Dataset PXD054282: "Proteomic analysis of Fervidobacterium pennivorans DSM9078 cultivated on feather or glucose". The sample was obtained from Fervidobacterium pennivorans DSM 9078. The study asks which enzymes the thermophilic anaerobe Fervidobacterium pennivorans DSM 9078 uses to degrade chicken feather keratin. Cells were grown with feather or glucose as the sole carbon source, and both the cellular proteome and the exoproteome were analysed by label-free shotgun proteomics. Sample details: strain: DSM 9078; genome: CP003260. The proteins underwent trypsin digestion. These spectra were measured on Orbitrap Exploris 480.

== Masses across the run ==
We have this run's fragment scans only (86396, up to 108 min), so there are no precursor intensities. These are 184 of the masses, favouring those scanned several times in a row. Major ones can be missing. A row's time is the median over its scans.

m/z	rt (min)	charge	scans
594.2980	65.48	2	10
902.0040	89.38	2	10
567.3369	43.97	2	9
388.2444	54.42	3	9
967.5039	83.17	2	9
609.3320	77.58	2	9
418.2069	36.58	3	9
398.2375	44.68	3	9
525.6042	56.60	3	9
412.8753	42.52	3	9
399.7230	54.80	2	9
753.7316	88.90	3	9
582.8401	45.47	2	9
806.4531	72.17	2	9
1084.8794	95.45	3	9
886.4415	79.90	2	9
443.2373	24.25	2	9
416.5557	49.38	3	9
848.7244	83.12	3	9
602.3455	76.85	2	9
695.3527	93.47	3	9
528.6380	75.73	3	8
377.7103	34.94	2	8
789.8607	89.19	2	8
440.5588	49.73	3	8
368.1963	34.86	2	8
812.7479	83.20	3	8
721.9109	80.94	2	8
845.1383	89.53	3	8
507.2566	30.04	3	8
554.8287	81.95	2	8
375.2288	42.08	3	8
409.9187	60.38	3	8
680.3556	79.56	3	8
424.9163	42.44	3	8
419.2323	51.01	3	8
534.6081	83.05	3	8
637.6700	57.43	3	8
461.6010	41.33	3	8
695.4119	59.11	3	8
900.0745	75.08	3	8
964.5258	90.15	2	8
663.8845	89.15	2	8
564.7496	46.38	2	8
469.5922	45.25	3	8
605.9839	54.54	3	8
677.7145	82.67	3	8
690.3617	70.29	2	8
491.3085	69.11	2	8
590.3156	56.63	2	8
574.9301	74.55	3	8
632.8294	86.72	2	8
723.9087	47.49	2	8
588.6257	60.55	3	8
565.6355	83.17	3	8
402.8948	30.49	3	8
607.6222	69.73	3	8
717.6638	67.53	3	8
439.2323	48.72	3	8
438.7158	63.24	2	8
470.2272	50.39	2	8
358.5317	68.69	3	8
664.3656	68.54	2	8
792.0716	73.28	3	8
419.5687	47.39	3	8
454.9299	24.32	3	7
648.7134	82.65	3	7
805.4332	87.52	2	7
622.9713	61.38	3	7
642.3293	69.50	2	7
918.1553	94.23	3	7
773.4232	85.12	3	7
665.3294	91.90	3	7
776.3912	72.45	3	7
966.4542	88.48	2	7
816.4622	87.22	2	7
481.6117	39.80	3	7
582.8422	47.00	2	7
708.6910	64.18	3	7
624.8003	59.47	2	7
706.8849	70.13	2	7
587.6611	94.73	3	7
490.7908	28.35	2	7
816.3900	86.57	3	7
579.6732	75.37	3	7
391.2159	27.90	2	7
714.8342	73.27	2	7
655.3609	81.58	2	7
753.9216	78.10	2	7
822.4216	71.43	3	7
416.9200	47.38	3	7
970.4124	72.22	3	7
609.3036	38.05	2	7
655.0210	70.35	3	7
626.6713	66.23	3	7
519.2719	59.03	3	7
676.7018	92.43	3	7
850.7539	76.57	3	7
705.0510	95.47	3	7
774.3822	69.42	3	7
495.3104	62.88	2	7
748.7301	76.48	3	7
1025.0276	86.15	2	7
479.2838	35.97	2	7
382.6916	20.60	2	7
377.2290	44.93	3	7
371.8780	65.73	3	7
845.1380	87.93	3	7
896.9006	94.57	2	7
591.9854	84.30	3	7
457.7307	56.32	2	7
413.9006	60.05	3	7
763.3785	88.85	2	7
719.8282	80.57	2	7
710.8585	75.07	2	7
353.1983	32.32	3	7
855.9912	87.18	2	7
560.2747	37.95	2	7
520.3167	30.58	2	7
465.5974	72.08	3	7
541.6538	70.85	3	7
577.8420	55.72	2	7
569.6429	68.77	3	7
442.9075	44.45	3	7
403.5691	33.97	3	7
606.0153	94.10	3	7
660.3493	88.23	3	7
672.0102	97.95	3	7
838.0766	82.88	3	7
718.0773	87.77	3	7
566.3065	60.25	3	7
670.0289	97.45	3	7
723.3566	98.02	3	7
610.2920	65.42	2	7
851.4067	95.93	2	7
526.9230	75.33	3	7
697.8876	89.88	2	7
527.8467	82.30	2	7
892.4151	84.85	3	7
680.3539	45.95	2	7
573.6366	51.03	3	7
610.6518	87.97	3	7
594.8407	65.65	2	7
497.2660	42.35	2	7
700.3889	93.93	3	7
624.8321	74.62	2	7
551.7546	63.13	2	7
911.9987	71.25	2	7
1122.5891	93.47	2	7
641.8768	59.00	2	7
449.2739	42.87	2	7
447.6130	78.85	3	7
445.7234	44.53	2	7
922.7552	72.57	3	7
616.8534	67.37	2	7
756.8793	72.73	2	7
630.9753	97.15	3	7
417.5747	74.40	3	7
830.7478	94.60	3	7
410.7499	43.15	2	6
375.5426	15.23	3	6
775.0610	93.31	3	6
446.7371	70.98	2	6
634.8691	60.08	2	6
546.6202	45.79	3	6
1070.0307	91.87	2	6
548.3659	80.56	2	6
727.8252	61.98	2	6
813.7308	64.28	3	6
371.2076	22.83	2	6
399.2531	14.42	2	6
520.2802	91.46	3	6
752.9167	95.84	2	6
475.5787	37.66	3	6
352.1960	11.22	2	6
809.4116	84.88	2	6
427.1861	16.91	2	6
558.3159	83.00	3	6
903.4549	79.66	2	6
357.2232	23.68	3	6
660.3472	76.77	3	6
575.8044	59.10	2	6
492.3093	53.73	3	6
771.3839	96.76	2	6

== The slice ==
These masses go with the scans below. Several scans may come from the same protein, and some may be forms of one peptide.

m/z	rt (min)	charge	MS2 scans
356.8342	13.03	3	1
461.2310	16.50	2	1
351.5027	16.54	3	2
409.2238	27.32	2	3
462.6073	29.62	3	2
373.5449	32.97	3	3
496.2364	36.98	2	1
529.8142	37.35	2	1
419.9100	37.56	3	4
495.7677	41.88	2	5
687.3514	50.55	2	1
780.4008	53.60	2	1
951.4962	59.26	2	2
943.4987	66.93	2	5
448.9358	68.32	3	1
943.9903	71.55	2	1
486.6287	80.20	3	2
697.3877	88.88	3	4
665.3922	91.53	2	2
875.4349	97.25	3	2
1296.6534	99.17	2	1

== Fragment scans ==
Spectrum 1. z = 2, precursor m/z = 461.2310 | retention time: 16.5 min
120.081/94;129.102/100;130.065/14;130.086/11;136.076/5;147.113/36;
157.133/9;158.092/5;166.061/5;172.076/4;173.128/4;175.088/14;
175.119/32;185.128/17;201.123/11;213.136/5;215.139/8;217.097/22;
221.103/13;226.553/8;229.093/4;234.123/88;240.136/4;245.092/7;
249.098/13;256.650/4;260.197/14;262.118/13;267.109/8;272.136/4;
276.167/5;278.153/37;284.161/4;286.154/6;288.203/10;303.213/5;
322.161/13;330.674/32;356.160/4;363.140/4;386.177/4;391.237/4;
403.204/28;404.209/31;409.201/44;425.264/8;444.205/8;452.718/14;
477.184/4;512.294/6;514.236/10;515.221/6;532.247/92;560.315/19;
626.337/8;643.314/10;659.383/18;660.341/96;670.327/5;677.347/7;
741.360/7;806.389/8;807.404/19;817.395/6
Proposed sequence: NFKENNR (prob. 0.99)
From: Enoyl-(Acyl-carrier-protein) reductase II (Ferpe_0889, H9UBV8)
Peak assignments:
imm F	120.081
y1-NH3	158.092
y1	175.119
int. NN	229.093
a2	234.123
b2-NH3	245.092
b2	262.118
y2-NH3	272.136
y5-NH3^2	322.161
y5^2	330.674
y3-NH3	386.177
y3	403.204
y6^2	404.209
precursor-NH3^2	452.718
y4-H2O	514.236
y4-NH3	515.221
y4	532.247
y5-NH3	643.314
y5	660.341
y6	807.404

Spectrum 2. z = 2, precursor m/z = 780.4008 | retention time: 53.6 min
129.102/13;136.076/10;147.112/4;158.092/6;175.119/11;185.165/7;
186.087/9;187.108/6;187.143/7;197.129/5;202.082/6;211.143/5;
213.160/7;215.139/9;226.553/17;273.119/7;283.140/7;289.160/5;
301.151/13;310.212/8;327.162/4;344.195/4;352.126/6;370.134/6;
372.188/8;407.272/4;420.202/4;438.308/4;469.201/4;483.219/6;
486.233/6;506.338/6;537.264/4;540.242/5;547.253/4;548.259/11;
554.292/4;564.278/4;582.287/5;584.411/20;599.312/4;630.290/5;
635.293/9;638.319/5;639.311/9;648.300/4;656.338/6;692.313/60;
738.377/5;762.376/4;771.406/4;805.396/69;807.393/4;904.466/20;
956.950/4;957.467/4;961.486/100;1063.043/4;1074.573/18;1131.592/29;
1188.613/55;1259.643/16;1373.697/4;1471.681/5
Proposed sequence: VSNAGGLGVIGSGAMNR (prob. 0.99)
From: Enoyl-(Acyl-carrier-protein) reductase II (Ferpe_0889, H9UBV8)
Peak assignments:
y1-NH3	158.092
y1	175.119
int. VI-CO	185.165
int. NA	186.087
b2	187.108
int. SN	202.082
int. VI	213.160
int. SNA	273.119
b3-H2O	283.140
y2	289.160
b3	301.151
a4	344.195
b4	372.188
y3	420.202
b6-NH3	469.201
b6	486.233
y5	548.259
b7-NH3	582.287
b7	599.312
y6	635.293
b8-H2O	638.319
b8-NH3	639.311
b8	656.338
y7	692.313
b9-NH3	738.377
y8	805.396
y9	904.466
y10	961.486
y11	1074.573
y12	1131.592
y13	1188.613
y14	1259.643
y15	1373.697

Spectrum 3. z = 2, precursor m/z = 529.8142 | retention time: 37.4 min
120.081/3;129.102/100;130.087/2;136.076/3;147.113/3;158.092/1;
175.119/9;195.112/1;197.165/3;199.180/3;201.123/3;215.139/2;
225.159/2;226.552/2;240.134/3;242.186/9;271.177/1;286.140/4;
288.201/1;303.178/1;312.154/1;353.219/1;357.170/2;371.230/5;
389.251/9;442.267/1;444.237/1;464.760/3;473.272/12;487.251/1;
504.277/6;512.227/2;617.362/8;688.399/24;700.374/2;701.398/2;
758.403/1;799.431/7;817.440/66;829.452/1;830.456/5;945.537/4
Proposed sequence: LKEAIDTIR (prob. 0.99)
From: Enoyl-(Acyl-carrier-protein) reductase II (Ferpe_0889, H9UBV8)
Peak assignments:
y1-NH3	158.092
y1	175.119
int. TI	215.139
b2-NH3	225.159
b2	242.186
y2-NH3	271.177
y2	288.201
b3-H2O	353.219
b3	371.230
y3	389.251
b4	442.267
y8-NH3^2	464.760
y8^2	473.272
y4-NH3	487.251
y4	504.277
y5	617.362
y6	688.399
y7-H2O	799.431
y7	817.440
y8	945.537

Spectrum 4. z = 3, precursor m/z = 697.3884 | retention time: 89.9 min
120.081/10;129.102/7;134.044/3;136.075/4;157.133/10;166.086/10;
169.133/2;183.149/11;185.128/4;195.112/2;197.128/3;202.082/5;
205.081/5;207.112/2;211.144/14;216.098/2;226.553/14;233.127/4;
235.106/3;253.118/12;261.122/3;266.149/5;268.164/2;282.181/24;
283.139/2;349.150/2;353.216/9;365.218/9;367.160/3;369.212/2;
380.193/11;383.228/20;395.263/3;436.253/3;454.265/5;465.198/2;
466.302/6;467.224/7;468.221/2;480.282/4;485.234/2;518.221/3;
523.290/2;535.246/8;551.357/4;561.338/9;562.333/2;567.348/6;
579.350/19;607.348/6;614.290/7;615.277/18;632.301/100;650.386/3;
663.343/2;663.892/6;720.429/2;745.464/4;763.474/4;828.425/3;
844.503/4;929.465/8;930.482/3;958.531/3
Proposed sequence: KLTDKPFGVNIILVSPYAD (prob. 0.80) or none of these (prob. 0.20)
From: Enoyl-(Acyl-carrier-protein) reductase II (Ferpe_0889, H9UBV8), if the peptide is right
Peak assignments:
imm F	120.081
y1	134.044
imm Y	136.075
y2	205.081
y4	465.198
b11^2	607.348
b12^2	663.892
b13^2	720.429

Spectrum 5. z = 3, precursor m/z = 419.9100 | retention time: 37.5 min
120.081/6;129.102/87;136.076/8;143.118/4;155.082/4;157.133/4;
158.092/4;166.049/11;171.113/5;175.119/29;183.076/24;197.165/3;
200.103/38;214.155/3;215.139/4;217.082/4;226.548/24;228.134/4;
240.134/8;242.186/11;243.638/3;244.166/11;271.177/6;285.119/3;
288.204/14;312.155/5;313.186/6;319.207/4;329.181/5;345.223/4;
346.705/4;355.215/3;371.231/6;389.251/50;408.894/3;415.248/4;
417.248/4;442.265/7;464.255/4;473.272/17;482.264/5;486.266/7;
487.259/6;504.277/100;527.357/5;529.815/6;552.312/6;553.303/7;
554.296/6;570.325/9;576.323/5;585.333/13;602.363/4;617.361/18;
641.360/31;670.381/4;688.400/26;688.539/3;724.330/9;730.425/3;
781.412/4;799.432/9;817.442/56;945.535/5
Relative to scan 3, the neutral mass is about 199.09 Da heavier. Recurring here: that scan's y2, y3, y4, y5, y6, y7, y8 and y8^2. Moved by the same mass: that scan's b3 to 570.325 (b5 here), b4 to 641.360 (b6 here).
Proposed sequence: AQLKEAIDTIR (prob. 0.99)
From: Enoyl-(Acyl-carrier-protein) reductase II (Ferpe_0889, H9UBV8)
Peak assignments:
y1-NH3	158.092
y1	175.119
b2-NH3	183.076
b2	200.103
int. TI	215.139
int. DT	217.082
int. LK	242.186
y4-H2O^2	243.638
y2-NH3	271.177
y2	288.204
b3	313.186
int. KEA	329.181
int. LKE	371.231
y3	389.251
int. LKEA	442.265
y8^2	473.272
y4-H2O	486.266
y4	504.277
y9^2	529.815
b5-H2O	552.312
b5-NH3	553.303
b5	570.325
y10-NH3^2	585.333
y5	617.361
b6	641.360
y6	688.400
y7-H2O	799.432
y7	817.442
y8	945.535

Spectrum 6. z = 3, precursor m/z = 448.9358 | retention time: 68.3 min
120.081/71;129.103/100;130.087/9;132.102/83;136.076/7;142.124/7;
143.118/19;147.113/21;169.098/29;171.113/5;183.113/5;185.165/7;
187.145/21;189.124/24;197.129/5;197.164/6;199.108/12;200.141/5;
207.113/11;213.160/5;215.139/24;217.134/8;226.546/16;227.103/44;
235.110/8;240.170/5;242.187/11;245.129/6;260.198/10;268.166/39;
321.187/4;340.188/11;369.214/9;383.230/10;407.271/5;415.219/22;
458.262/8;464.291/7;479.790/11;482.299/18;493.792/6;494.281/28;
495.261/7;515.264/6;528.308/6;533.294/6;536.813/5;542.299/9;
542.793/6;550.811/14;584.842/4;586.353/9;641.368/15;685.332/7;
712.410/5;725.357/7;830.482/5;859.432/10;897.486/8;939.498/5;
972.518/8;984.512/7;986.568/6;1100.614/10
Proposed sequence: KLTDKPFGVNII (prob. 0.99)
From: Enoyl-(Acyl-carrier-protein) reductase II (Ferpe_0889, H9UBV8)
Peak assignments:
imm F	120.081
y1	132.102
b2	242.187
b4	458.262
b9^2	493.792
int. PFGVN	515.264
b10-NH3^2	542.299
b10^2	550.811
b5	586.353
b7	830.482
b9	986.568
b10	1100.614

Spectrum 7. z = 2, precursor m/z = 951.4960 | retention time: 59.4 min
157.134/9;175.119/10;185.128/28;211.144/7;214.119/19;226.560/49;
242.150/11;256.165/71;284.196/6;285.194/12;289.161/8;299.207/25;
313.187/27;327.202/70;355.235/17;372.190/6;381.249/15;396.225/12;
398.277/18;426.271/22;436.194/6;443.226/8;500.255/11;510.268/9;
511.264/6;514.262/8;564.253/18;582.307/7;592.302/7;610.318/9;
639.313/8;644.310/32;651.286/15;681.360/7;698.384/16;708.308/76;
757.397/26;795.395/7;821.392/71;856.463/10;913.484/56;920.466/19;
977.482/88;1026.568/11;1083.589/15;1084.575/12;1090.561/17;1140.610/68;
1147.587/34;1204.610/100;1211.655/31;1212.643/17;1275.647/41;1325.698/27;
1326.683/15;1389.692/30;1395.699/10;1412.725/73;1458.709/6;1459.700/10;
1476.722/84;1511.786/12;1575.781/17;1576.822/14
Against scan 2, the neutral mass is about 342.19 Da heavier. Shared peaks include scan 2's y1 and y2. Moved by the same mass: scan 2's y6 to 977.482 (y10 here), y8 to 1147.587 (y12 here).
Proposed sequence: LAAAVSNAGGLGVIGSGAM(+15.99)NR (prob. 0.99)
From: Enoyl-(Acyl-carrier-protein) reductase II (Ferpe_0889, H9UBV8)
Peak assignments:
a2	157.134
y1	175.119
b2	185.128
int. AAA	214.119
int. AAV	242.150
b3	256.165
y2	289.161
a4	299.207
int. AAAV	313.187
b4	327.202
int. AVSN	372.190
a5	398.277
b5	426.271
y3	436.194
y5-CH4SO	500.255
y5	564.253
b7-NH3	610.318
y7-CH4SO	644.310
y6	651.286
b8-NH3	681.360
b8	698.384
y7	708.308
y8-CH4SO	757.397
b10-NH3	795.395
y8	821.392
y9-CH4SO	856.463
y10-CH4SO	913.484
y9	920.466
y10	977.482
y11-CH4SO	1026.568
y12-CH4SO	1083.589
y11	1090.561
y13-CH4SO	1140.610
y12	1147.587
y13	1204.610
y14-CH4SO	1211.655
y14	1275.647
y15-CH4SO	1325.698
y15	1389.692
y16-CH4SO	1412.725
y16-H2O	1458.709
y16-NH3	1459.700
y16	1476.722
y17-CH4SO	1511.786
y17	1575.781

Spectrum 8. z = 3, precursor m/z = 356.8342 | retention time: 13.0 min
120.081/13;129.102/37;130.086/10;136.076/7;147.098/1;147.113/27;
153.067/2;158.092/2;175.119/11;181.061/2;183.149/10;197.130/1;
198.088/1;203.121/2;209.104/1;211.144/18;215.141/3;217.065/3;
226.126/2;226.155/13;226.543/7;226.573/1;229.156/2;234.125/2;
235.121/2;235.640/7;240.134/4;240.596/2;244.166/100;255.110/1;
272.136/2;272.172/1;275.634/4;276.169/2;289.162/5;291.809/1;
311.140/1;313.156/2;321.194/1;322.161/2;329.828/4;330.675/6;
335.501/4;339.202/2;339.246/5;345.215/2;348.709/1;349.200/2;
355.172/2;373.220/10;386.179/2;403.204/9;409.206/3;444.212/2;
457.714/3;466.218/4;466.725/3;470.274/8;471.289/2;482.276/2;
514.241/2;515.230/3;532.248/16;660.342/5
Compared with scan 1, the neutral mass is about 147.03 Da heavier. The peaks in common include that scan's y1, y3, y4, y5 and y5^2.
Proposed sequence: M(+15.99)NFKENNR (prob. 0.99)
From: Enoyl-(Acyl-carrier-protein) reductase II (Ferpe_0889, H9UBV8)
Peak assignments:
imm F	120.081
y1-NH3	158.092
y1	175.119
b2-CH4SO	198.088
y2-NH3	272.136
y2	289.162
y5-NH3^2	322.161
y5^2	330.675
precursor-CH4SO^3	335.501
y3-NH3	386.179
y3	403.204
y4-H2O	514.241
y4	532.248
y5	660.342

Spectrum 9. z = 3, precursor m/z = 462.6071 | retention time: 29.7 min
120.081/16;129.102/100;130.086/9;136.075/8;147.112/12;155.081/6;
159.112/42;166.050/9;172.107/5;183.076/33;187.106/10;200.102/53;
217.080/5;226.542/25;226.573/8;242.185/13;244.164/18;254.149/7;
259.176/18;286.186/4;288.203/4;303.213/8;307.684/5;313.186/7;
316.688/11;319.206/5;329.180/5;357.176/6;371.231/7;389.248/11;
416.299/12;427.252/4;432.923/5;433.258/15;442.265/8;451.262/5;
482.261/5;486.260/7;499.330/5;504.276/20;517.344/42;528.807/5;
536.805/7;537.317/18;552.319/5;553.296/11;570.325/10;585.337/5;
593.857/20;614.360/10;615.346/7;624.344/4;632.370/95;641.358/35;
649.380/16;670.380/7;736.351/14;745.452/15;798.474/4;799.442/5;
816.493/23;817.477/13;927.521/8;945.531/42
Relative to scan 5, the neutral mass is about 128.09 Da heavier. Recurring here: scan 5's b2, b3, b5 and b6. Moved by the same mass: scan 5's y1 to 303.213 (y2 here), y2 to 416.299 (y3 here), y3 to 517.344 (y4 here), y4 to 632.370 (y5 here), y5 to 745.452 (y6 here).
Proposed sequence: AQLKEAIDTIRK (prob. 0.99)
From: Enoyl-(Acyl-carrier-protein) reductase II (Ferpe_0889, H9UBV8)
Peak assignments:
y1-H2O	129.102
y1-NH3	130.086
y1	147.112
a2	172.107
b2-NH3	183.076
b2	200.102
int. DT	217.080
int. LK	242.185
y4^2	259.176
y2-NH3	286.186
y2	303.213
y5-H2O^2	307.684
b3	313.186
y5^2	316.688
int. KEA	329.180
y3	416.299
int. LKEA	442.265
y4-H2O	499.330
y4	517.344
y9-NH3^2	528.807
y9^2	537.317
b5-H2O	552.319
b5-NH3	553.296
b5	570.325
y10^2	593.857
y5-H2O	614.360
y5-NH3	615.346
y5	632.370
b6	641.358
y11-NH3^2	649.380
y6	745.452
y7-H2O	798.474
y7	816.493
y8-H2O	927.521
y8	945.531

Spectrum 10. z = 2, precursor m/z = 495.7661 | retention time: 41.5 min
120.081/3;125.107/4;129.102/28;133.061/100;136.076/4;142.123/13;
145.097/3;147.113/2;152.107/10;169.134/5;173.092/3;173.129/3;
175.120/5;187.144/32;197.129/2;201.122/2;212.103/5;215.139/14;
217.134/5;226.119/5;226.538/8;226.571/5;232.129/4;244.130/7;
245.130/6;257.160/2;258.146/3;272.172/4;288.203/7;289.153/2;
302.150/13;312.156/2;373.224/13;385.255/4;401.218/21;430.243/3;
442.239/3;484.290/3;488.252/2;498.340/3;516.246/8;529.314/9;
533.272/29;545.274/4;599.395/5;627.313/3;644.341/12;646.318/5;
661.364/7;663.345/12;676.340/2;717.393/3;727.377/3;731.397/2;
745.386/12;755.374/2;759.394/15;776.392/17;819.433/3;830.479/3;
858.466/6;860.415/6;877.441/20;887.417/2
Proposed sequence: LTDKPFGVN (prob. 0.99)
From: Enoyl-(Acyl-carrier-protein) reductase II (Ferpe_0889, H9UBV8)
Peak assignments:
imm F	120.081
y1	133.061
a2	187.144
b2-H2O	197.129
b2	215.139
int. PF-CO	217.134
y2	232.129
int. DK	244.130
int. PF	245.130
y3	289.153
int. PFG	302.150
b3-H2O	312.156
int. KPF	373.224
int. PFGV	401.218
int. KPFG	430.243
int. DKPF	488.252
y5-NH3	516.246
y5	533.272
y6-NH3	644.341
y6	661.364
b7	759.394
y7	776.392
a8	830.479
b8	858.466
y8-NH3	860.415
y8	877.441

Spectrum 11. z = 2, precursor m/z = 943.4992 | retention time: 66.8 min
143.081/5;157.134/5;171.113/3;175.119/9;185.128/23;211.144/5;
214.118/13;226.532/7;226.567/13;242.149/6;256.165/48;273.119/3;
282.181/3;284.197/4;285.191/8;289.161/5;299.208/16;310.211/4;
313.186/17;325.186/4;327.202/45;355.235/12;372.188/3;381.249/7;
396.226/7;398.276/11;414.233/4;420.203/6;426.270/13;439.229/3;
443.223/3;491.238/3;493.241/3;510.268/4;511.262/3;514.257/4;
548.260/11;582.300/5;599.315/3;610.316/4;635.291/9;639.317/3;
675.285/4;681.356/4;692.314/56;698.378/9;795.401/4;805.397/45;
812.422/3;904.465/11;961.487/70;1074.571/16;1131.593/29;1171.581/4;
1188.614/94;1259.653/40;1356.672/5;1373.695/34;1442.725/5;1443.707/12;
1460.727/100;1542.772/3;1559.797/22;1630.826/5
Relative to scan 7, the neutral mass is about 15.99 Da lighter. The peaks in common include scan 7's b2, b3, b4, b5, b8, y1 and y2. Shifted by that mass: scan 7's y3 to 420.203, y5 to 548.260, y6 to 635.291, y7 to 692.314, y8 to 805.397.
Proposed sequence: LAAAVSNAGGLGVIGSGAMNR (prob. 0.99)
From: Enoyl-(Acyl-carrier-protein) reductase II (Ferpe_0889, H9UBV8)
Peak assignments:
int. AA	143.081
a2	157.134
int. AV	171.113
y1	175.119
b2	185.128
int. AAA	214.118
int. AAV	242.149
b3	256.165
int. SNA	273.119
y2	289.161
a4	299.208
int. AAAV	313.186
b4	327.202
int. AVSN	372.188
a5	398.276
y3	420.203
b5	426.270
y4	491.238
y5	548.260
b7-NH3	610.316
y6	635.291
y7-NH3	675.285
b8-NH3	681.356
y7	692.314
b8	698.378
b10-NH3	795.401
y8	805.397
b10	812.422
y9	904.465
y10	961.487
y11	1074.571
y12	1131.593
y13-NH3	1171.581
y13	1188.614
y14	1259.653
y15-NH3	1356.672
y15	1373.695
y16-H2O	1442.725
y16-NH3	1443.707
y16	1460.727
y17-NH3	1542.772
y17	1559.797
y18	1630.826

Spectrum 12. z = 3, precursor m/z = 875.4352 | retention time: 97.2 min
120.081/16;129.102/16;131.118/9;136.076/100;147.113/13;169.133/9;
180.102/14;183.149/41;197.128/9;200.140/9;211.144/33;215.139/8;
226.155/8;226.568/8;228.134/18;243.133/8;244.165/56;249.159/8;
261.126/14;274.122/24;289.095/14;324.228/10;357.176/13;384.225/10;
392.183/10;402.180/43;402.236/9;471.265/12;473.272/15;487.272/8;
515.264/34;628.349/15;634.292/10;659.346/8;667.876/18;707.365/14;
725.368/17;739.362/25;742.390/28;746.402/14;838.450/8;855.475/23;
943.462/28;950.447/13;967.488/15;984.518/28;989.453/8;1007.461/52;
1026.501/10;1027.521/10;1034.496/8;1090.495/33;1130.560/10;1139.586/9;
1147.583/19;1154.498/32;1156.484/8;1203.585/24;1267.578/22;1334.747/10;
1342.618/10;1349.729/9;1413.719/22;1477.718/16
Proposed sequence: IC(+57.02)QLLNIEYPIIM(+15.99)GGM(+15.99)SWAGTPK (prob. 0.99)
From: Enoyl-(Acyl-carrier-protein) reductase II (Ferpe_0889, H9UBV8)
Peak assignments:
y1-H2O	129.102
imm Y	136.076
y1	147.113
int. PI-CO	183.149
int. PI	211.144
int. IE-CO	215.139
y2-H2O	226.155
y5-H2O^2	228.134
int. IE	243.133
y2	244.165
int. YP	261.126
b2	274.122
int. C(+57.02)Q	289.095
int. PII	324.228
int. NIE	357.176
y4-H2O	384.225
b3	402.180
y4	402.236
int. PIIM(+15.99)	471.265
y5	473.272
a4	487.272
b4	515.264
b5	628.349
y12^2	634.292
y6	659.346
y14-CH4SO^2	707.365
b6-NH3	725.368
y14^2	739.362
b6	742.390
b7-NH3	838.450
b7	855.475
y10-CH4SO	943.462
y9	950.447
b8-NH3	967.488
b8	984.518
y10-H2O	989.453
y10	1007.461
y11-CH4SO	1090.495
b9-NH3	1130.560
b9	1147.583
y11	1154.498
y12-CH4SO	1203.585
y12	1267.578
y14-CH4SO	1413.719
y14	1477.718

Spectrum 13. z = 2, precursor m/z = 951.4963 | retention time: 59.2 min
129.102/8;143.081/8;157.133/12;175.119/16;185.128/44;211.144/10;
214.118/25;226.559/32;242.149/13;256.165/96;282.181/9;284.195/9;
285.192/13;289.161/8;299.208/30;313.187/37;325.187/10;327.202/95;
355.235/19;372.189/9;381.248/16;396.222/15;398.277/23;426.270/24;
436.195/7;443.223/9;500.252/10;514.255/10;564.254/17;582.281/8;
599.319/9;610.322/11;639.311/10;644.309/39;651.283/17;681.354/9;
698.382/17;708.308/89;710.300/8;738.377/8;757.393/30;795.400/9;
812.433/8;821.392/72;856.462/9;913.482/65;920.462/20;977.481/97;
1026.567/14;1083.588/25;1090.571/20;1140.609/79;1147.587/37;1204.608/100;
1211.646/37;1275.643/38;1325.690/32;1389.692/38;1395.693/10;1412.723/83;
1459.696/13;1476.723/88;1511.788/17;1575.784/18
The same precursor as scan 7 and at about the same time. Shared peaks include that scan's y10, y11, y12, y13, y14, y15, y16 and y17.
Proposed sequence: LAAAVSNAGGLGVIGSGAM(+15.99)NR (prob. 0.99)
From: Enoyl-(Acyl-carrier-protein) reductase II (Ferpe_0889, H9UBV8)
Peak assignments:
int. AA	143.081
a2	157.133
y1	175.119
b2	185.128
int. AAA	214.118
int. AAV	242.149
b3	256.165
y2	289.161
a4	299.208
int. AAAV	313.187
b4	327.202
int. AVSN	372.189
a5	398.277
b5	426.270
y3	436.195
y5	564.254
b7-NH3	610.322
y7-CH4SO	644.309
y6	651.283
b8-NH3	681.354
b8	698.382
y7	708.308
b9-NH3	738.377
y8-CH4SO	757.393
b10-NH3	795.400
y8	821.392
y9-CH4SO	856.462
y10-CH4SO	913.482
y9	920.462
y10	977.481
y11-CH4SO	1026.567
y12-CH4SO	1083.588
y11	1090.571
y13-CH4SO	1140.609
y12	1147.587
y13	1204.608
y14-CH4SO	1211.646
y14	1275.643
y15-CH4SO	1325.690
y15	1389.692
y16-CH4SO	1412.723
y16-NH3	1459.696
y16	1476.723
y17-CH4SO	1511.788
y17	1575.784

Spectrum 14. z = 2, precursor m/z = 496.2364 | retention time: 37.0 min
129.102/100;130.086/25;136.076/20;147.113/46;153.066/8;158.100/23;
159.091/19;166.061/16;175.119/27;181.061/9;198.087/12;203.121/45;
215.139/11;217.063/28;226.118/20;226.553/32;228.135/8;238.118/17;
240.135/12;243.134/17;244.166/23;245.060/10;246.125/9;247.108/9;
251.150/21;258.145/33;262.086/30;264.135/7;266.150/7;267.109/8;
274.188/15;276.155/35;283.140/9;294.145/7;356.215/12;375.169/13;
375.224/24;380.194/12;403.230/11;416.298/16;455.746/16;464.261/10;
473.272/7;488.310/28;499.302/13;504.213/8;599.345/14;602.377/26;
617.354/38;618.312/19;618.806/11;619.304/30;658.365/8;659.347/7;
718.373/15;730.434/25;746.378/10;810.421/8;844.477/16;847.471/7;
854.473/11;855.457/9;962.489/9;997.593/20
Relative to scan 12, the neutral mass is about 1632.83 Da lighter. Recurring here: that scan's y1, y2, y5 and y6.
Proposed sequence: GGMSWAGTPK (prob. 0.90)
From: Enoyl-(Acyl-carrier-protein) reductase II (Ferpe_0889, H9UBV8)
Peak assignments:
y1-H2O	129.102
y1-NH3	130.086
y1	147.113
imm W	159.091
y5-H2O^2	228.135
y2	244.166
y5	473.272
y6	659.347
y7	746.378

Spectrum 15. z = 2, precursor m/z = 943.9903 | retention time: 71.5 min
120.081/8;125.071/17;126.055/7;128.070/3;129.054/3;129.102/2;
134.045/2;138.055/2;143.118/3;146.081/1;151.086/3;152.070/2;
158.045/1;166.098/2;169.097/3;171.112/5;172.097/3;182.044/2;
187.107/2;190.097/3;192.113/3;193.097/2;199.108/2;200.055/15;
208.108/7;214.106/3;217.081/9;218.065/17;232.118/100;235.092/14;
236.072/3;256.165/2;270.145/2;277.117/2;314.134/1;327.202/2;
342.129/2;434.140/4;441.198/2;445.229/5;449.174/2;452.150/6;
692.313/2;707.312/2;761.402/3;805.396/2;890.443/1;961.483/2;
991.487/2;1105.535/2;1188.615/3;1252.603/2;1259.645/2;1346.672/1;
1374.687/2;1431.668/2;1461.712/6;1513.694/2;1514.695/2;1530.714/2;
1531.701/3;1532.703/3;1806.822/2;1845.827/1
Compared with scan 11, the neutral mass is about 0.98 Da heavier. Shared peaks include that scan's b3, b4, y7, y8, y10, y13 and y14. Moved by the same mass: scan 11's y15 to 1374.687, y16 to 1461.712.
Proposed sequence: LAAAVSN(+0.98)AGGLGVIGSGAMNR (prob. 0.90)
From: Enoyl-(Acyl-carrier-protein) reductase II (Ferpe_0889, H9UBV8)
Peak assignments:
b3	256.165
b4	327.202
y7	692.313
y8	805.396
y10	961.483
y13	1188.615
y14	1259.645
y15	1374.687
y16	1461.712

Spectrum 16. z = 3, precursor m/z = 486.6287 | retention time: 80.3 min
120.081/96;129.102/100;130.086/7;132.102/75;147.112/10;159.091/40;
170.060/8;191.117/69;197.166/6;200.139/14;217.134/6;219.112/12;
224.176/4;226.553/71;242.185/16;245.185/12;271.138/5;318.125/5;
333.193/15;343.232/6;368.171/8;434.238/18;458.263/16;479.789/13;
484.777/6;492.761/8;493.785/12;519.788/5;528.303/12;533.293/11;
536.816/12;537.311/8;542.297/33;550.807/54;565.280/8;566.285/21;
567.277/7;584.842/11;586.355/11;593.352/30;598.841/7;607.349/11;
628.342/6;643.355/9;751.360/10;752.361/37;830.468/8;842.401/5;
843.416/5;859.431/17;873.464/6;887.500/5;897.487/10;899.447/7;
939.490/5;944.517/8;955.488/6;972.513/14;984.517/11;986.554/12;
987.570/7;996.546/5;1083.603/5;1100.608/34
Compared with scan 6, this peptide measures about 113.08 Da heavier. The peaks in common include scan 6's b2, b4, b5, b7, b9^2, b10, b10^2 and y1.
Proposed sequence: KLTDKPFGVNIIL (prob. 0.99)
From: Enoyl-(Acyl-carrier-protein) reductase II (Ferpe_0889, H9UBV8)
Peak assignments:
imm F	120.081
y1	132.102
b2-H2O	224.176
b2	242.185
y2	245.185
int. GVN	271.138
b3	343.232
b4	458.263
b9-H2O^2	484.777
b9^2	493.785
b10-NH3^2	542.297
b10^2	550.807
b5	586.355
b11-NH3^2	598.841
b11^2	607.349
int. PFGVNI	628.342
b7	830.468
b8	887.500
b10	1100.608

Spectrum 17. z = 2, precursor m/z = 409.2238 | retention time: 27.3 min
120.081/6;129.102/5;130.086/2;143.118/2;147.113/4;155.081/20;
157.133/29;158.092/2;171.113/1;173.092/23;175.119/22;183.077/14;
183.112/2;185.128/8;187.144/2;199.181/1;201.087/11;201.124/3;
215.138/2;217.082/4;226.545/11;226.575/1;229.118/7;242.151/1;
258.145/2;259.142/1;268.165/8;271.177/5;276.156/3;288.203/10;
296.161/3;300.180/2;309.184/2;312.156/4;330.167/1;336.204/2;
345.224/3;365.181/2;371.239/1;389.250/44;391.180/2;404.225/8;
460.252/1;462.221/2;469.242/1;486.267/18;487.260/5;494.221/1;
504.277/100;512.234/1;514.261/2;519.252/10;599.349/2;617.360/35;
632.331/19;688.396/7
Against scan 3, the neutral mass is about 241.18 Da lighter. The peaks in common include scan 3's y1, y2, y3, y4, y5 and y6. Shifted by that mass: scan 3's b4 to 201.087 (b2 here).
Proposed sequence: EAIDTIR (prob. 0.99)
From: Enoyl-(Acyl-carrier-protein) reductase II (Ferpe_0889, H9UBV8)
Peak assignments:
int. AI-CO	157.133
y1-NH3	158.092
a2	173.092
y1	175.119
b2-H2O	183.077
int. AI	185.128
int. TI-CO	187.144
b2	201.087
int. ID-CO	201.124
int. TI	215.138
int. DT	217.082
int. ID	229.118
y2-NH3	271.177
y2	288.203
b3-H2O	296.161
y5-H2O^2	300.180
y5^2	309.184
int. IDT-H2O	312.156
int. IDT	330.167
y3-H2O	371.239
y3	389.250
y4-H2O	486.267
y4	504.277
b5-H2O	512.234
y5-H2O	599.349
y5	617.360
y6	688.396

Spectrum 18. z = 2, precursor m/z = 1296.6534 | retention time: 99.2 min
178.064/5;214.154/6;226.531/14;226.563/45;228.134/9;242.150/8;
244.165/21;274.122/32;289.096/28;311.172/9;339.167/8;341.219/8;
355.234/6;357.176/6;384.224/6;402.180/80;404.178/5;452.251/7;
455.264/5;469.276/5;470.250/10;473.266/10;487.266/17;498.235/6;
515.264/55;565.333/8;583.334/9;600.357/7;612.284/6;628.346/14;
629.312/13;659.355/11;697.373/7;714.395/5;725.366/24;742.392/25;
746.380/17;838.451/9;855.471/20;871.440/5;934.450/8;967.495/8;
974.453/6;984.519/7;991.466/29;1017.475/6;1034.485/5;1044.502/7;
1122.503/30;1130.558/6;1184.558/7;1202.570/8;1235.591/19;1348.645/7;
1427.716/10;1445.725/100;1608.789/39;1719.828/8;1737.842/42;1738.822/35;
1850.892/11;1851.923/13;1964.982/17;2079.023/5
Relative to scan 12, this peptide measures about 31.99 Da lighter. The peaks in common include that scan's b4, b5, b6, b7, b8, y2, y5 and y6. Shifted by that mass: scan 12's y11 to 1122.503, y12 to 1235.591, y14 to 1445.725.
Proposed sequence: IC(+57.02)QLLNIEYPIIMGGMSWAGTPK (prob. 0.99)
From: Enoyl-(Acyl-carrier-protein) reductase II (Ferpe_0889, H9UBV8)
Peak assignments:
int. QL-CO	214.154
int. LN	228.134
int. QL	242.150
y2	244.165
b2	274.122
int. C(+57.02)Q	289.096
int. NIE-H2O	339.167
int. LLN	341.219
int. QLL	355.234
int. NIE	357.176
y4-H2O	384.224
b3	402.180
y5-H2O	455.264
int. QLLN	469.276
y5	473.266
a4	487.266
b4-NH3	498.235
b4	515.264
b5	628.346
y6	659.355
a6	714.395
b6-NH3	725.366
b6	742.392
y7	746.380
b7-NH3	838.451
b7	855.471
y9	934.450
b8-NH3	967.495
y10-NH3	974.453
b8	984.519
y10	991.466
y11	1122.503
b9-NH3	1130.558
y12	1235.591
y14-H2O	1427.716
y14	1445.725
y15	1608.789
y16-H2O	1719.828
y16	1737.842
y17	1850.892
y18	1964.982

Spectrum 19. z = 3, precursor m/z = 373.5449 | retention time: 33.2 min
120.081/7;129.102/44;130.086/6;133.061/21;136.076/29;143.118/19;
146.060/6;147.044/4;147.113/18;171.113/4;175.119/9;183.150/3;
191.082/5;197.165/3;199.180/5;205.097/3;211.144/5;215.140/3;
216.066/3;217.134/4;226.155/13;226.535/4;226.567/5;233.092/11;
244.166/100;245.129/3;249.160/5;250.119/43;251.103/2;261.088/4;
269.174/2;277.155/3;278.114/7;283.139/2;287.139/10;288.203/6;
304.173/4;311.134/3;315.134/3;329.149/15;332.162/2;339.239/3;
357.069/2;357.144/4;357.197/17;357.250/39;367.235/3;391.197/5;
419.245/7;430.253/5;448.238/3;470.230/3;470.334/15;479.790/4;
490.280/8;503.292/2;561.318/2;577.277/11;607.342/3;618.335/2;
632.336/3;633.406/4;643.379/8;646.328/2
Proposed sequence: KLTDKPFGVN (prob. 0.25) or YNELNKLPK (prob. 0.15) or none of these (prob. 0.60)
From: Enoyl-(Acyl-carrier-protein) reductase II (Ferpe_0889, H9UBV8), if the peptide is right
Peak assignments under the best match:
imm F	120.081
y1	133.061

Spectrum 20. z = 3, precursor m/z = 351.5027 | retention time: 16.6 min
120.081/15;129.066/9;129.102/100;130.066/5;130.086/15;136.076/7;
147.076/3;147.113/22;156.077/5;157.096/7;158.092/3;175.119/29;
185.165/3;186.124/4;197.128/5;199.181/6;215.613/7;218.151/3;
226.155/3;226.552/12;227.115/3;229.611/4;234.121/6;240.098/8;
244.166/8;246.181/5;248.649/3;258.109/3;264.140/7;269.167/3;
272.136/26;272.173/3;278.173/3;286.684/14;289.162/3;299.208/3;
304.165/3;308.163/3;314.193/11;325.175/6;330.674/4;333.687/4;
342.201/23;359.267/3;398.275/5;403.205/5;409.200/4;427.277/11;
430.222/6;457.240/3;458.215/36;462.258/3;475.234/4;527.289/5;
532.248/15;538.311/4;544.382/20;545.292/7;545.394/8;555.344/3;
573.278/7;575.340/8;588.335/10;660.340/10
Relative to scan 8, the neutral mass is about 15.99 Da lighter. Shared peaks include that scan's y1, y2, y3, y4, y5 and y5^2.
Proposed sequence: MNFKENNR (prob. 0.99)
From: Enoyl-(Acyl-carrier-protein) reductase II (Ferpe_0889, H9UBV8)
Peak assignments:
imm F	120.081
y1-NH3	158.092
y1	175.119
y2-NH3	272.136
y2	289.162
y5^2	330.674
y3	403.205
y4	532.248
y5	660.340

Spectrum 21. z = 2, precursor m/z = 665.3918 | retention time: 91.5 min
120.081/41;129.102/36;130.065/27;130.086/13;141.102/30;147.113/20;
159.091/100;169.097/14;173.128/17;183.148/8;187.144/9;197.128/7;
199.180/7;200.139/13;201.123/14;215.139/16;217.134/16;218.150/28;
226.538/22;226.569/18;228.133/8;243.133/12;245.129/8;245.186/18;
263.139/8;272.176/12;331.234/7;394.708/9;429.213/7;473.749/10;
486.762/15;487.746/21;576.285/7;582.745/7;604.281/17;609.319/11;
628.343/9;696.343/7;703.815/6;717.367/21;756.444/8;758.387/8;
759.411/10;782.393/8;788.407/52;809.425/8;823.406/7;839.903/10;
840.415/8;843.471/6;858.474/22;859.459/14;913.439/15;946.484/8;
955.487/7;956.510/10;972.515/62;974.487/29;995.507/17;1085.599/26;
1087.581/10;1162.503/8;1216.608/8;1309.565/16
Relative to scan 16, the neutral mass is about 128.10 Da lighter. Recurring here: that scan's y2. Shifted by that mass, divided by the ion's charge: scan 16's b3 to 215.139 (b2 here), b8 to 759.411 (b7 here), b10 to 972.515 (b9 here), b10^2 to 486.762 (b9^2 here).
Proposed sequence: LTDKPFGVNIIL (prob. 0.80) or none of these (prob. 0.20)
From: Enoyl-(Acyl-carrier-protein) reductase II (Ferpe_0889, H9UBV8), if the peptide is right
Peak assignments:
imm F	120.081
a2	187.144
b2-H2O	197.128
b2	215.139
y2	245.186
b9^2	486.762
int. PFGVNI	628.343
b7	759.411
b8	858.474
b9-NH3	955.487
b9	972.515
b10	1085.599

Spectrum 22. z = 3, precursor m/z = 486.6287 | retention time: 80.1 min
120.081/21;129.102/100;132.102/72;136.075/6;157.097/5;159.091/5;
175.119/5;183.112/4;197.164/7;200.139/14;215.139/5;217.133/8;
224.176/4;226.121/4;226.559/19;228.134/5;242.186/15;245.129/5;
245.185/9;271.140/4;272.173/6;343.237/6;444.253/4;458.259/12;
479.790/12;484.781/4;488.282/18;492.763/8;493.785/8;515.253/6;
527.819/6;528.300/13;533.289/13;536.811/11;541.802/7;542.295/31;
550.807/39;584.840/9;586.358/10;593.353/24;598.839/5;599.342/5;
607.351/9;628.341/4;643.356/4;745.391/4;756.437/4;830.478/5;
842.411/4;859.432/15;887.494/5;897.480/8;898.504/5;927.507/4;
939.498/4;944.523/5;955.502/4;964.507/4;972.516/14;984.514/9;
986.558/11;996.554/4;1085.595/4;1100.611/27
Same precursor as scan 16 and at about the same time. The peaks in common include that scan's b7, b8, b9^2, b10, b10^2, b11^2, y1 and y2.
Proposed sequence: KLTDKPFGVNIIL (prob. 0.99)
From: Enoyl-(Acyl-carrier-protein) reductase II (Ferpe_0889, H9UBV8)
Peak assignments:
imm F	120.081
int. GV-CO	129.102
y1	132.102
int. GV	157.097
int. NI-CO	200.139
int. LT	215.139
int. PF-CO	217.133
b2-H2O	224.176
int. NI	228.134
b2	242.186
int. PF	245.129
y2	245.185
int. GVN	271.140
b3	343.237
b8^2	444.253
b4	458.259
b9-H2O^2	484.781
b9^2	493.785
b10-H2O^2	541.802
b10-NH3^2	542.295
b10^2	550.807
b5	586.358
b11-NH3^2	598.839
b11-NH3^2+i	599.342
b11^2	607.351
int. PFGVNI	628.341
b7	830.478
b8	887.494
b9	986.558
b10	1100.611

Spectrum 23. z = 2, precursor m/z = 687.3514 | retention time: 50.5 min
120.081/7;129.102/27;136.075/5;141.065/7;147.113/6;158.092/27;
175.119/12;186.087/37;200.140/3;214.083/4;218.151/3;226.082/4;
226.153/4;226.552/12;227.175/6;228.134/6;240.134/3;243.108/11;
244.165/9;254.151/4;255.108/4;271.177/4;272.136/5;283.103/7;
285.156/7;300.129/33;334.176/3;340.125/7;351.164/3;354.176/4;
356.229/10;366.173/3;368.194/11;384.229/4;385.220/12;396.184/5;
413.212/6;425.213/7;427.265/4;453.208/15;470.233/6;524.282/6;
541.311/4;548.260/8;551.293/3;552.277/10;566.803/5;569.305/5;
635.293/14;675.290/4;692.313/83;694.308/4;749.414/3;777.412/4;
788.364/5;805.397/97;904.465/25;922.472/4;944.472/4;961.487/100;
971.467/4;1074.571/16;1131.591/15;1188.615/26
Relative to scan 2, this peptide measures about 186.10 Da lighter. The peaks in common include that scan's y6, y7, y8, y9, y10, y11, y12 and y13. Shifted by that mass: scan 2's b4 to 186.087 (b2 here), b6 to 300.129 (b4 here), b7 to 413.212 (b5 here), b8 to 470.233 (b6 here).
Proposed sequence: NAGGLGVIGSGAMNR (prob. 0.99)
From: Enoyl-(Acyl-carrier-protein) reductase II (Ferpe_0889, H9UBV8)
Peak assignments:
a2	158.092
y1	175.119
b2	186.087
b3-NH3	226.082
int. GGL	228.134
b3	243.108
y2-NH3	272.136
b4-NH3	283.103
int. GGLG	285.156
b4	300.129
a5	385.220
b5-NH3	396.184
b5	413.212
b6-NH3	453.208
b6	470.233
a7	541.311
y5	548.260
b7-H2O	551.293
b7-NH3	552.277
b7	569.305
y6	635.293
y7-NH3	675.290
y7	692.313
y8-NH3	788.364
y8	805.397
y9	904.465
y10	961.487
y11	1074.571
y12	1131.591
y13	1188.615

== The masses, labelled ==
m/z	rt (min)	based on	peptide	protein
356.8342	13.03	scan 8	M(+15.99)NFKENNR	Enoyl-(Acyl-carrier-protein) reductase II (H9UBV8)
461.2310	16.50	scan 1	NFKENNR	Enoyl-(Acyl-carrier-protein) reductase II (H9UBV8)
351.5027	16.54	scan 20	MNFKENNR	Enoyl-(Acyl-carrier-protein) reductase II (H9UBV8)
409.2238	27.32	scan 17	EAIDTIR	Enoyl-(Acyl-carrier-protein) reductase II (H9UBV8)
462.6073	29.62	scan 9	AQLKEAIDTIRK	Enoyl-(Acyl-carrier-protein) reductase II (H9UBV8)
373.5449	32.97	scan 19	KLTDKPFGVN (only a guess)	Enoyl-(Acyl-carrier-protein) reductase II (H9UBV8), if the peptide is right
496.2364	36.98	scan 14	GGMSWAGTPK	Enoyl-(Acyl-carrier-protein) reductase II (H9UBV8)
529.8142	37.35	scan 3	LKEAIDTIR	Enoyl-(Acyl-carrier-protein) reductase II (H9UBV8)
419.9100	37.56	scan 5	AQLKEAIDTIR	Enoyl-(Acyl-carrier-protein) reductase II (H9UBV8)
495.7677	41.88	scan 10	LTDKPFGVN	Enoyl-(Acyl-carrier-protein) reductase II (H9UBV8)
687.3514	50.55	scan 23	NAGGLGVIGSGAMNR	Enoyl-(Acyl-carrier-protein) reductase II (H9UBV8)
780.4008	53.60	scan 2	VSNAGGLGVIGSGAMNR	Enoyl-(Acyl-carrier-protein) reductase II (H9UBV8)
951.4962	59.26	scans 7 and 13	LAAAVSNAGGLGVIGSGAM(+15.99)NR	Enoyl-(Acyl-carrier-protein) reductase II (H9UBV8)
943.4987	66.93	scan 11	LAAAVSNAGGLGVIGSGAMNR	Enoyl-(Acyl-carrier-protein) reductase II (H9UBV8)
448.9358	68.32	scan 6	KLTDKPFGVNII	Enoyl-(Acyl-carrier-protein) reductase II (H9UBV8)
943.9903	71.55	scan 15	LAAAVSN(+0.98)AGGLGVIGSGAMNR	Enoyl-(Acyl-carrier-protein) reductase II (H9UBV8)
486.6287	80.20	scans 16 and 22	KLTDKPFGVNIIL	Enoyl-(Acyl-carrier-protein) reductase II (H9UBV8)
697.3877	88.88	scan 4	KLTDKPFGVNIILVSPYAD (uncertain)	Enoyl-(Acyl-carrier-protein) reductase II (H9UBV8), if the peptide is right
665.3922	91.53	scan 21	LTDKPFGVNIIL (uncertain)	Enoyl-(Acyl-carrier-protein) reductase II (H9UBV8), if the peptide is right
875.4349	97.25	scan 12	IC(+57.02)QLLNIEYPIIM(+15.99)GGM(+15.99)SWAGTPK	Enoyl-(Acyl-carrier-protein) reductase II (H9UBV8)
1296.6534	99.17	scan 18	IC(+57.02)QLLNIEYPIIMGGMSWAGTPK	Enoyl-(Acyl-carrier-protein) reductase II (H9UBV8)

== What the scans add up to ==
- Scans 1, 2, 3, 5, 6, 7, 8, 9, 10, 11, 12, 13, 14, 15, 16, 17, 18, 20, 22 and 23: 14 peptides of Enoyl-(Acyl-carrier-protein) reductase II (Ferpe_0889, H9UBV8). These scans cover residues 1-76 of its 315 residues. Scans 4, 19 and 21 may belong here too.